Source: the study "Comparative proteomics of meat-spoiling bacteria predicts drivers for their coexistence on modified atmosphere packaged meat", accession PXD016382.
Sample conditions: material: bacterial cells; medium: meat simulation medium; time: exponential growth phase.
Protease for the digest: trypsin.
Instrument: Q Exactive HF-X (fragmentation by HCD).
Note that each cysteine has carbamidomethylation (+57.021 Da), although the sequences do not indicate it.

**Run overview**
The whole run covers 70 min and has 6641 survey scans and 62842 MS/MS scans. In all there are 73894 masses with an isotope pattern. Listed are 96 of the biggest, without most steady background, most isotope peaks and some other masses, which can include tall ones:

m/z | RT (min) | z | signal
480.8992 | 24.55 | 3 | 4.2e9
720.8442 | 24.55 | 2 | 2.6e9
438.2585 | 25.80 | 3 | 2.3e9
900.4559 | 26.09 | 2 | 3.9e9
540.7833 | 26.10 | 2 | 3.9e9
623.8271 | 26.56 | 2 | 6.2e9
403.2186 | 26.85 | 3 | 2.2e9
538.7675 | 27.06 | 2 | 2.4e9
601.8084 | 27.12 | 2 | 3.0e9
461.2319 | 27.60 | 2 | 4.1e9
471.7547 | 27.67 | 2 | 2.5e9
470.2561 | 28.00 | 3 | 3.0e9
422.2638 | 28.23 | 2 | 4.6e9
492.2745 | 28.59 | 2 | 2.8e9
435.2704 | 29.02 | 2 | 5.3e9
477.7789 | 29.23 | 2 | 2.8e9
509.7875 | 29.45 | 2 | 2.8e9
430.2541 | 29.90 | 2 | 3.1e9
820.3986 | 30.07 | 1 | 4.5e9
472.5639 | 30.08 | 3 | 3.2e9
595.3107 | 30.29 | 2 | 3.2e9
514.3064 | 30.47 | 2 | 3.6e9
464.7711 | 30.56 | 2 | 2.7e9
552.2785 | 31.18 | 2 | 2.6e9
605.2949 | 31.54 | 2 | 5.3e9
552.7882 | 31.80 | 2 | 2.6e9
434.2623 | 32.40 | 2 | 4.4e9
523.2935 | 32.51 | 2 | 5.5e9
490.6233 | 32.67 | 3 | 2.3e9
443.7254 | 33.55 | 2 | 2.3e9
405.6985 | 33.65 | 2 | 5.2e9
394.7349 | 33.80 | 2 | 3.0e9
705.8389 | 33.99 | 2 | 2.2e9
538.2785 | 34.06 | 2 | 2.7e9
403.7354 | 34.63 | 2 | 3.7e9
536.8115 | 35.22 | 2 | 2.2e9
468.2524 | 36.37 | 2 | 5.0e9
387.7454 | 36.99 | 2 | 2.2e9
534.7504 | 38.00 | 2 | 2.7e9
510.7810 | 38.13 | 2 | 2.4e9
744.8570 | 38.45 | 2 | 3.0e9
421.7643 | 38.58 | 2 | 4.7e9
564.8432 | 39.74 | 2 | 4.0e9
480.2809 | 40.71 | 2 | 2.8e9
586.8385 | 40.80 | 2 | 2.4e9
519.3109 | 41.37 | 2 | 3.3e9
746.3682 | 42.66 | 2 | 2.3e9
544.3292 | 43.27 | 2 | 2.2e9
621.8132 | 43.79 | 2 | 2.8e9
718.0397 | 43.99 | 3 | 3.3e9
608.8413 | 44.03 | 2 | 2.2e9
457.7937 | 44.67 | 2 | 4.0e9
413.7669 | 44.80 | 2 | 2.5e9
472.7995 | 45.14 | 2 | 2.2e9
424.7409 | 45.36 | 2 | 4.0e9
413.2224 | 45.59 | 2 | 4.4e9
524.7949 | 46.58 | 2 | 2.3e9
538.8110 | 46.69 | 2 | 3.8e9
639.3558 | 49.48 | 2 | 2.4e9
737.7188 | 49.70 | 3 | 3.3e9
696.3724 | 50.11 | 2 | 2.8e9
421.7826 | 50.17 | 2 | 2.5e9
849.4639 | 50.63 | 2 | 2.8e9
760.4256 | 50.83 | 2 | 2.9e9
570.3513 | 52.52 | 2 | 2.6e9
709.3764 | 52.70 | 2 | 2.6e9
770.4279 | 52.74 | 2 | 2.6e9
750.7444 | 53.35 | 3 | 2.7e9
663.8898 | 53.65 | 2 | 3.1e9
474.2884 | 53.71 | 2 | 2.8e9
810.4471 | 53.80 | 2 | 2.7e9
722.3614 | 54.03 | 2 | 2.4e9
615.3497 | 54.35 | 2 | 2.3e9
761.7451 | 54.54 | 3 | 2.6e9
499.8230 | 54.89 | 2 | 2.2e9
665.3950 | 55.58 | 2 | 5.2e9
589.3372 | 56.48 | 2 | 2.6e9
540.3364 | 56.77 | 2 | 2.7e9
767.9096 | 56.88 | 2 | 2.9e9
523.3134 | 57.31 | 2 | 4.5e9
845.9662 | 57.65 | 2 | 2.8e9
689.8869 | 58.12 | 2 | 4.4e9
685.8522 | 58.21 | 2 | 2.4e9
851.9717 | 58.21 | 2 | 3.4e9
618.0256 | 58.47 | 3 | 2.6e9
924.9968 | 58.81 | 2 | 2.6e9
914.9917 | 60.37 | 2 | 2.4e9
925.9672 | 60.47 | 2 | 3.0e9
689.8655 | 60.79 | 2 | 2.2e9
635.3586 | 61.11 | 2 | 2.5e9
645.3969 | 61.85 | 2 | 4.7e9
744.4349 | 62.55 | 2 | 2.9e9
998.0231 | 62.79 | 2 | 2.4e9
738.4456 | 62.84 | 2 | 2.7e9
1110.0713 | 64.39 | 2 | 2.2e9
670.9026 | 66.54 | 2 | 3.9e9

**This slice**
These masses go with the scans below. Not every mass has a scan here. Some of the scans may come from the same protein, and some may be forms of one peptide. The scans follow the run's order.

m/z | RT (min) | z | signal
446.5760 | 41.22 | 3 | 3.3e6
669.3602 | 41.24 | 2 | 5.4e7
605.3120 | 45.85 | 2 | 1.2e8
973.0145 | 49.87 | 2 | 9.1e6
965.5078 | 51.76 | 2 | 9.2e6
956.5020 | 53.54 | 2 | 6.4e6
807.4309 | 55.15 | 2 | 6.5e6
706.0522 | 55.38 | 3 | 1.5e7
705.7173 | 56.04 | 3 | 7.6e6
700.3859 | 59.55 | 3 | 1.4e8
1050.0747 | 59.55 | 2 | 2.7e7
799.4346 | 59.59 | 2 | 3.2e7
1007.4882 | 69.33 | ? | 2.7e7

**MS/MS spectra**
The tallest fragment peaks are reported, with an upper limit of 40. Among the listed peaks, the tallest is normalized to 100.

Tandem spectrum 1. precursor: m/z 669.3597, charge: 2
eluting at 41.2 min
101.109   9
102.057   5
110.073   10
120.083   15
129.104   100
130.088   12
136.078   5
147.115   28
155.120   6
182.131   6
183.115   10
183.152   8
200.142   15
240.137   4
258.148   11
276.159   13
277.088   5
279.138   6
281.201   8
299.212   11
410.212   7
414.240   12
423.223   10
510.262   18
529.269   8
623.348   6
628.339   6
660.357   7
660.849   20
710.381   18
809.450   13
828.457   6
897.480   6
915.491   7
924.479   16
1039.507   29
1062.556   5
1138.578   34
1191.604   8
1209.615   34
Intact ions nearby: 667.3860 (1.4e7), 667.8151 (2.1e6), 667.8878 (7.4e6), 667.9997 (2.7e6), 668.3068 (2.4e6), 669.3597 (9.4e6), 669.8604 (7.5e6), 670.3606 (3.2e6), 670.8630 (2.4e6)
Matches:
1) KAVDDVSLSFEK (very high)
Ion assignments:
147.115 y1 +K
276.159 y2 +E
510.262 y4 +SF
623.348 y5 +L
710.381 y6 +S
809.450 y7 +V
924.479 y8 +D
1039.507 y9 +D
1138.578 y10 +V
1209.615 y11 +A
200.142 b2 +KA
299.212 b3 +V
414.240 b4 +D
529.269 b5 +D
628.339 b6 +V
828.457 b8 +SL
915.491 b9 +S
1062.556 b10 +F
1191.604 b11 +E
129.104 y1-H2O
130.088 y1-NH3
258.148 y2-H2O
182.131 b2-H2O
183.115 b2-NH3
281.201 b3-H2O
897.480 b9-H2O
101.109 a1
660.357 parent-H2O++
660.849 parent-NH3++
102.057 Imm-E
120.083 Imm-F

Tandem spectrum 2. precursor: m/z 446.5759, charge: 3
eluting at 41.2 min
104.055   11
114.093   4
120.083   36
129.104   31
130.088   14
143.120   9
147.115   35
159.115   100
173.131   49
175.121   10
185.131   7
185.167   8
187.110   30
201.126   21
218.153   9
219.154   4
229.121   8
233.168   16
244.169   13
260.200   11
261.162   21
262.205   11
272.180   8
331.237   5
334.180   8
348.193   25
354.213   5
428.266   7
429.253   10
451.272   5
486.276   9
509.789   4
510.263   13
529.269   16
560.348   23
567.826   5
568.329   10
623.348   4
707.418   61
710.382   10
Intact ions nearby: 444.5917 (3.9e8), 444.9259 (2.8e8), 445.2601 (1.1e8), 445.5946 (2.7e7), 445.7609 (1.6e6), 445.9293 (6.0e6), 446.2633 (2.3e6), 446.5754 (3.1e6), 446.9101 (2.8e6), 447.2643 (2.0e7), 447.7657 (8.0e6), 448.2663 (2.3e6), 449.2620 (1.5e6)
The same neutral mass as scan 1, in a different charge state and at about the same time. Recurring here: that scan's b5, y1, y4, y5 and y6.
Matches:
1) KAVDDVSLSFEK (high)
Ion assignments:
147.115 y1 +K
510.263 y4 +SFE
623.348 y5 +L
710.382 y6 +S
529.269 b5
129.104 y1-H2O
130.088 y1-NH3
120.083 Imm-F

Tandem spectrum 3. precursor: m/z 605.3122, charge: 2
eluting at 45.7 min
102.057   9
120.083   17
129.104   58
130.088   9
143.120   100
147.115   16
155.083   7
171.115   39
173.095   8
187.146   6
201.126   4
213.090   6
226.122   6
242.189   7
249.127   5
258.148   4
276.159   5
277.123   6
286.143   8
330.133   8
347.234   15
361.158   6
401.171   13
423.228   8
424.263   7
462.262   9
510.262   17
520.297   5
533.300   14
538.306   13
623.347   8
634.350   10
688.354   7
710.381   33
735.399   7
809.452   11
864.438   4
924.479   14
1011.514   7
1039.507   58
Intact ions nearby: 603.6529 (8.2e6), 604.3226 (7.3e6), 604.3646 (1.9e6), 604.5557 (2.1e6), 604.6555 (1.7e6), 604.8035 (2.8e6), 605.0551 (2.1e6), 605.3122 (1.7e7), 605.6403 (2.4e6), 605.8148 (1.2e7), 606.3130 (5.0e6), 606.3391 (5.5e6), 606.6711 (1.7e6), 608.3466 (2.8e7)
Against scan 1, the neutral mass is about 128.10 Da lighter. Shared peaks include that scan's y1, y2, y4, y5, y6, y7, y8 and y9. Shifted by that mass: scan 1's b3 to 171.115 (b2 here), b4 to 286.143 (b3 here), b5 to 401.171 (b4 here).
Matches:
1) AVDDVSLSFEK (very high)
Ion assignments:
147.115 y1 +K
276.159 y2 +E
423.228 y3 +F
510.262 y4 +S
623.347 y5 +L
710.381 y6 +S
809.452 y7 +V
924.479 y8 +D
1039.507 y9 +D
171.115 b2 +AV
286.143 b3 +D
401.171 b4 +D
129.104 y1-H2O
130.088 y1-NH3
143.120 a2
258.148 a3
201.126 int. SL
249.127 int. FE-CO
277.123 int. FE
330.133 int. VDD
102.057 Imm-E
120.083 Imm-F

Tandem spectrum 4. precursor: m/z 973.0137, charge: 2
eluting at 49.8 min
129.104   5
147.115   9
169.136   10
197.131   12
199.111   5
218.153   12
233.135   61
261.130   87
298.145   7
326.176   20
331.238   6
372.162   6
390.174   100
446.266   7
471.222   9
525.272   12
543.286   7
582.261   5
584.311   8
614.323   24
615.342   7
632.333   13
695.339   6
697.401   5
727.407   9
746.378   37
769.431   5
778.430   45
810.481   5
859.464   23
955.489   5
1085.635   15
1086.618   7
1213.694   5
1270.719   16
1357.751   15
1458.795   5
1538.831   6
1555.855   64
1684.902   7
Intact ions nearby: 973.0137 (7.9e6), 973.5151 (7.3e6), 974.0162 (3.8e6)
Matches:
1) M(ox)IEPTSGQILINGEDIAK (very high)
Ion assignments:
147.115 y1 +K
218.153 y2 +A
331.238 y3 +I
446.266 y4 +D
632.333 y6 +GE
746.378 y7 +N
859.464 y8 +I
1085.635 y10 +IL
1213.694 y11 +Q
1270.719 y12 +G
1357.751 y13 +S
1458.795 y14 +T
1555.855 y15 +P
778.430 y15++
1684.902 y16 +E
261.130 b2 +M(ox)I
390.174 b3 +E
129.104 y1-H2O
614.323 y6-H2O
1538.831 y15-NH3
769.431 y15-H2O++
197.131 b2-CH4SO
326.176 b3-CH4SO
372.162 b3-H2O
233.135 a2
199.111 int. PT
584.311 int. PTSGQI

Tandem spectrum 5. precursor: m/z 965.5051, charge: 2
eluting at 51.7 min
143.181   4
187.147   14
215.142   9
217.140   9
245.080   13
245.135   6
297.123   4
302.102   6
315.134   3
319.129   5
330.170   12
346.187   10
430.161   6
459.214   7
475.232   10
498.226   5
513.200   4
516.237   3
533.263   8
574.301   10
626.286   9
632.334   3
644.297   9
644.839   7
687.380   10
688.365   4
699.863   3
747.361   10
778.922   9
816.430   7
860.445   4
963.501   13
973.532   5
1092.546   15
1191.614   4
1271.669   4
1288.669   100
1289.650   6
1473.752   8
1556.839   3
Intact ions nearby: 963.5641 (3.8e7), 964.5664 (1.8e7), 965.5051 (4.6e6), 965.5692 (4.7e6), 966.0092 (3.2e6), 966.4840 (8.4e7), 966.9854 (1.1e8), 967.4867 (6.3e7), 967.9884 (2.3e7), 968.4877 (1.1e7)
Matches:
1) MIEPTSGQILIN(deam)GEDIAK (high)
Ion assignments:
632.334 y6
747.361 y7 +N(deam)
860.445 y8 +I
973.532 y9 +L
1556.839 y15
778.922 y15++
245.135 b2 +MI
217.140 a2
346.187 a3

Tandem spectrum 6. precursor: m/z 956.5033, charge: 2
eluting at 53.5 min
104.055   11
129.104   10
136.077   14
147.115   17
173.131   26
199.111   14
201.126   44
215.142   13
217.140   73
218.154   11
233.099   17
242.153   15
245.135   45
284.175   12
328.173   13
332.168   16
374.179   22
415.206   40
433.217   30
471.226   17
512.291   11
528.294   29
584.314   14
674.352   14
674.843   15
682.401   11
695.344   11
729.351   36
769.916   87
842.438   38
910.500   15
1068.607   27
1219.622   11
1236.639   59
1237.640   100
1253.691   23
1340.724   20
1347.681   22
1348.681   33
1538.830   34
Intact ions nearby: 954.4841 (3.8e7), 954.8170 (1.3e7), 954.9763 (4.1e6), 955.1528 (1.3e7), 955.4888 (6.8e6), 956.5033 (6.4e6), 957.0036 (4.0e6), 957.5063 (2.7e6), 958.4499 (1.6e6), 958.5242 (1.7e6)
Compared with scan 5, the neutral mass is about 18.00 Da lighter. The peaks in common include scan 5's b2. Moved by the same mass, divided by the ion's charge: that scan's y7 to 729.351, y8 to 842.438, y15 to 1538.830, y15++ to 769.916.
Matches:
1) MIEPTSGQILIN(-nh3)GEDIAK (moderate)
Ion assignments:
147.115 y1 +K
218.154 y2 +A
729.351 y7
842.438 y8 +I
1068.607 y10 +IL
1253.691 y12 +GQ
1340.724 y13 +S
1538.830 y15 +PT
769.916 y15++
245.135 b2 +MI
374.179 b3 +E
129.104 y1-H2O
201.126 y2-NH3
217.140 a2
199.111 int. PT
242.153 int. QI
471.226 int. PTSGQ
584.314 int. PTSGQI
104.055 Imm-M

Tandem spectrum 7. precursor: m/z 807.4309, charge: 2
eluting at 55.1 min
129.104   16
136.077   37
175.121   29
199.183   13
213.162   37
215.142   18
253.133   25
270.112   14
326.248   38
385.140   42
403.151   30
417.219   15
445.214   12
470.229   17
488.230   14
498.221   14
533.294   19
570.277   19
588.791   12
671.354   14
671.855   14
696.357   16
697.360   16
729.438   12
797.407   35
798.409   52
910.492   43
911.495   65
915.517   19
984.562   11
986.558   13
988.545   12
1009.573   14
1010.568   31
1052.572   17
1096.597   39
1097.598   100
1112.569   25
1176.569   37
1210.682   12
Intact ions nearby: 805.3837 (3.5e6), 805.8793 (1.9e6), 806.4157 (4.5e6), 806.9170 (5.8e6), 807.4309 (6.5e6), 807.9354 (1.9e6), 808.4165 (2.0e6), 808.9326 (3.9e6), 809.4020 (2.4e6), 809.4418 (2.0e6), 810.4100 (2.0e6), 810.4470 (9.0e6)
Matches: no reliable match

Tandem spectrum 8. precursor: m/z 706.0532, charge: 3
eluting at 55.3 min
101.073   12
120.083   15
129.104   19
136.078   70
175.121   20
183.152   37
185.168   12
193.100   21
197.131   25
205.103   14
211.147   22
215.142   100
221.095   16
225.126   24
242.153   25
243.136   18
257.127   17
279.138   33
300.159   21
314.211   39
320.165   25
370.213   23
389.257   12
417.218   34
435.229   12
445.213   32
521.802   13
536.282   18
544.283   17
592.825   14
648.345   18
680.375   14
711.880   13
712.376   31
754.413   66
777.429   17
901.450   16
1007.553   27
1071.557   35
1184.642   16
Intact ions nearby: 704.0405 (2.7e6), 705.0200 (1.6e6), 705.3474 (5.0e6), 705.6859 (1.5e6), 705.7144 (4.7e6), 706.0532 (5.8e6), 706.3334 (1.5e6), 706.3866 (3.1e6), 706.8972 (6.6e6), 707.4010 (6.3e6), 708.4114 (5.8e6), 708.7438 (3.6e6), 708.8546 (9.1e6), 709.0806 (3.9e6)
Matches:
1) EIGYVIQQIGLM(ox)PHMTIR via the M+1 peak (very high)
Ion assignments:
175.121 y1 +R
389.257 y3 +TI
754.413 y6 +PHM
901.450 y7 +M(ox)
1071.557 y9 +GL
536.282 y9++
1184.642 y10 +I
592.825 y10++
777.429 y13++ +IQQ
243.136 b2 +EI
300.159 b3 +G
1007.553 y9-CH4SO
648.345 y11-NH3++
711.880 y12-H2O++
712.376 y12-NH3++
225.126 b2-H2O
445.213 b4-H2O
544.283 b5-H2O
215.142 a2
193.100 int. GY-CO
221.095 int. GY
242.153 int. IQ
257.127 int. QQ
320.165 int. GYV
370.213 int. IQQ
101.073 Imm-Q
136.078 Imm-Y

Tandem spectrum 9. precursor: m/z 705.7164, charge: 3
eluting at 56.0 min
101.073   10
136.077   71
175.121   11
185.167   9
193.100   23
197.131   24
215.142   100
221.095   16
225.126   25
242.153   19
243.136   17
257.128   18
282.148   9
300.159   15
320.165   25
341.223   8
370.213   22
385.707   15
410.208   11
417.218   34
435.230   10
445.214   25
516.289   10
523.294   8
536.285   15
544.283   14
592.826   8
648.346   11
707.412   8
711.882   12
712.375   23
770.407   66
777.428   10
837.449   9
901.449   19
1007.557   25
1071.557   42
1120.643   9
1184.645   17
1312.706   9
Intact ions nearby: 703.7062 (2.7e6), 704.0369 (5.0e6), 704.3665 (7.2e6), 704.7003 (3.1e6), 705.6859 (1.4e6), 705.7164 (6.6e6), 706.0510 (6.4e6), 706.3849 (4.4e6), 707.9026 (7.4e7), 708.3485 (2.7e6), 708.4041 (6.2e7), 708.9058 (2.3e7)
Matches:
1) EIGYVIQQIGLMPHM(ox)TIR (very high)
Ion assignments:
175.121 y1 +R
770.407 y6
385.707 y6++
901.449 y7 +M
1071.557 y9 +GL
1184.645 y10 +I
592.826 y10++
1312.706 y11 +Q
777.428 y13++ +IQ
243.136 b2 +EI
300.159 b3 +G
837.449 y7-CH4SO
1007.557 y9-CH4SO
1120.643 y10-CH4SO
648.346 y11-NH3++
711.882 y12-H2O++
712.375 y12-NH3++
225.126 b2-H2O
282.148 b3-H2O
445.214 b4-H2O
544.283 b5-H2O
215.142 a2
193.100 int. GY-CO
221.095 int. GY
242.153 int. IQ
257.128 int. QQ
320.165 int. GYV
341.223 int. VIQ
370.213 int. IQQ
101.073 Imm-Q
136.077 Imm-Y

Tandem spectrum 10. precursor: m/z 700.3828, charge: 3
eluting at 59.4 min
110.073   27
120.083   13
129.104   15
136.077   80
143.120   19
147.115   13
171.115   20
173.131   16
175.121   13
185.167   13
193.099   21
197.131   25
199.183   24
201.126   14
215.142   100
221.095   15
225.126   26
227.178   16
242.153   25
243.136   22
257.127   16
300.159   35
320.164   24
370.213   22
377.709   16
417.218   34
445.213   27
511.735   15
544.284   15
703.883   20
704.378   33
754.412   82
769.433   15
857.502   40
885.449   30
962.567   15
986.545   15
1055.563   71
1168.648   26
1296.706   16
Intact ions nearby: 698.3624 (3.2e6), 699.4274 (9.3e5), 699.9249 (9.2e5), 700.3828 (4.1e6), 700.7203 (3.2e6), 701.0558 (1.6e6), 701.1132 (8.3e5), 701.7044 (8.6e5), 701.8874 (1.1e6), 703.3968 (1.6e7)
Compared with scan 9, the neutral mass is about 16.00 Da lighter. The peaks in common include scan 9's b2, b3 and y1. Shifted by that mass, divided by the ion's charge: scan 9's y6 to 754.412, y6++ to 377.709, y7 to 885.449, y9 to 1055.563, y10 to 1168.648.
Matches:
1) EIGYVIQQIGLMPHMTIR (very high)
Ion assignments:
175.121 y1 +R
754.412 y6
377.709 y6++
885.449 y7 +M
1055.563 y9 +GL
1168.648 y10 +I
1296.706 y11 +Q
769.433 y13++ +IQ
243.136 b2 +EI
300.159 b3 +G
703.883 y12-H2O++
704.378 y12-NH3++
225.126 b2-H2O
445.213 b4-H2O
544.284 b5-H2O
215.142 a2
143.120 int. IG-CO
171.115 int. IG
193.099 int. GY-CO
221.095 int. GY
242.153 int. IQ
257.127 int. QQ
320.164 int. GYV
370.213 int. IQQ
110.073 Imm-H
136.077 Imm-Y

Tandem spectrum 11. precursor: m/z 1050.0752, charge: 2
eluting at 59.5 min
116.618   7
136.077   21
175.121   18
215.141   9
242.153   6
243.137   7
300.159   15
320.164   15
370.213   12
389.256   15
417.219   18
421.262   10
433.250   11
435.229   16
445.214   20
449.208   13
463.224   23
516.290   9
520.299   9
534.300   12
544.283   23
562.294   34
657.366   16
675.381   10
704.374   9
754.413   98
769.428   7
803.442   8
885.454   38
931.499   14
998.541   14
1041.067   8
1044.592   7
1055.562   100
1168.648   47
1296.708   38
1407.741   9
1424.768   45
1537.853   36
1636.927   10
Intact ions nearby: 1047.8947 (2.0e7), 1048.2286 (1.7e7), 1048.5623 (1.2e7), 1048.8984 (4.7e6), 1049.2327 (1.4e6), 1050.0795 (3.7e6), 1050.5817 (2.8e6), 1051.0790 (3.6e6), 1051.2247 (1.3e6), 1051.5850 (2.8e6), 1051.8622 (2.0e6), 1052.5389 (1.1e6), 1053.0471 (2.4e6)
Same neutral mass as scan 10, at another charge and at about the same time. Recurring here: that scan's b3, y1, y6, y7, y9, y10, y11 and y13++.
Matches:
1) EIGYVIQQIGLMPHMTIR (very high)
Ion assignments:
175.121 y1 +R
389.256 y3 +TI
520.299 y4 +M
754.413 y6 +PH
885.454 y7 +M
998.541 y8 +L
1055.562 y9 +G
1168.648 y10 +I
1296.708 y11 +Q
1424.768 y12 +Q
1537.853 y13 +I
769.428 y13++
1636.927 y14 +V
243.137 b2 +EI
300.159 b3 +G
463.224 b4 +Y
562.294 b5 +V
675.381 b6 +I
803.442 b7 +Q
931.499 b8 +Q
1044.592 b9 +I
1407.741 y12-NH3
704.374 y12-NH3++
445.214 b4-H2O
544.283 b5-H2O
657.366 b6-H2O
215.141 a2
435.229 a4
534.300 a5
1041.067 parent-H2O++
242.153 int. IQ
320.164 int. GYV
370.213 int. IQQ
433.250 int. IGYV
136.077 Imm-Y

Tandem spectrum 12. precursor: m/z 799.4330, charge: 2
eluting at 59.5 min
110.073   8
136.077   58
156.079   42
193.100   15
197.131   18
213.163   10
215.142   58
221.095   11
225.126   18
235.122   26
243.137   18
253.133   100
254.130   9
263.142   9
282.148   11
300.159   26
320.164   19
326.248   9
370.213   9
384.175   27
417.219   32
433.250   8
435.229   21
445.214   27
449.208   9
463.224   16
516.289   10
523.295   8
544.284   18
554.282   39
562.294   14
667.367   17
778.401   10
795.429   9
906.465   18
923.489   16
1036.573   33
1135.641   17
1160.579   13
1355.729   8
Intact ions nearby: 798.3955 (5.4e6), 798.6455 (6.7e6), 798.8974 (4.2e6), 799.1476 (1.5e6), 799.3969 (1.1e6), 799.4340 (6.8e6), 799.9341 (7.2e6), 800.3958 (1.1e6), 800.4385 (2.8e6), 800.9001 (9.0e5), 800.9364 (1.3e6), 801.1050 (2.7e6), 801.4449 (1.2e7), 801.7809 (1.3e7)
Relative to scan 10, this peptide measures about 501.28 Da lighter. Recurring here: scan 10's b2 and b3. Shifted by that mass: scan 10's y6 to 253.133 (y2 here), y7 to 384.175 (y3 here), y9 to 554.282 (y5 here), y10 to 667.367 (y6 here), y11 to 795.429 (y7 here).
Matches:
1) EIGYVIQQIGLMPH (very high)
Ion assignments:
156.079 y1 +H
253.133 y2 +P
384.175 y3 +M
554.282 y5 +GL
667.367 y6 +I
795.429 y7 +Q
923.489 y8 +Q
1036.573 y9 +I
1135.641 y10 +V
1355.729 y12 +GY
243.137 b2 +EI
300.159 b3 +G
463.224 b4 +Y
562.294 b5 +V
235.122 y2-H2O
778.401 y7-NH3
906.465 y8-NH3
225.126 b2-H2O
282.148 b3-H2O
445.214 b4-H2O
544.284 b5-H2O
215.142 a2
435.229 a4
193.100 int. GY-CO
213.163 int. VI
221.095 int. GY
263.142 int. YV
320.164 int. GYV
370.213 int. IQQ
433.250 int. IGYV
110.073 Imm-H
136.077 Imm-Y

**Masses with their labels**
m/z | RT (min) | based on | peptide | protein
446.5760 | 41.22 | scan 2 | KAVDDVSLSFEK | Quaternary amine transport ATP-binding protein (A0AAW9JUZ1)
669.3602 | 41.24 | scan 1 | KAVDDVSLSFEK | Quaternary amine transport ATP-binding protein (A0AAW9JUZ1)
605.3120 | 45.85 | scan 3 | AVDDVSLSFEK | Quaternary amine transport ATP-binding protein (A0AAW9JUZ1)
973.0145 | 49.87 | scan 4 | M(ox)IEPTSGQILINGEDIAK | Quaternary amine transport ATP-binding protein (A0AAW9JUZ1)
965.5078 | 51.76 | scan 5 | MIEPTSGQILIN(deam)GEDIAK | Quaternary amine transport ATP-binding protein (A0AAW9JUZ1)
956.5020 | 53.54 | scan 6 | MIEPTSGQILIN(-nh3)GEDIAK (uncertain) | Quaternary amine transport ATP-binding protein (A0AAW9JUZ1), if the peptide is right
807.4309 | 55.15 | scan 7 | unlabelled | -
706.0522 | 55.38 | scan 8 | EIGYVIQQIGLM(ox)PHMTIR via the M+1 peak | Quaternary amine transport ATP-binding protein (A0AAW9JUZ1)
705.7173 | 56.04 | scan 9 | EIGYVIQQIGLMPHM(ox)TIR | Quaternary amine transport ATP-binding protein (A0AAW9JUZ1)
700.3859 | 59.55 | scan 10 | EIGYVIQQIGLMPHMTIR | Quaternary amine transport ATP-binding protein (A0AAW9JUZ1)
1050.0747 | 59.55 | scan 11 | EIGYVIQQIGLMPHMTIR | Quaternary amine transport ATP-binding protein (A0AAW9JUZ1)
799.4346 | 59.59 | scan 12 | EIGYVIQQIGLMPH | Quaternary amine transport ATP-binding protein (A0AAW9JUZ1)
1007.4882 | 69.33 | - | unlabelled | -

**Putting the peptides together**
- Scans 1, 2, 3, 4, 5, 8, 9, 10, 11 and 12: 5 peptides of Quaternary amine transport ATP-binding protein (RAK27_17090, A0AAW9JUZ1). These scans cover residues 16-27, 51-68 and 77-94 of its 395 residues. Scan 6 may belong here too.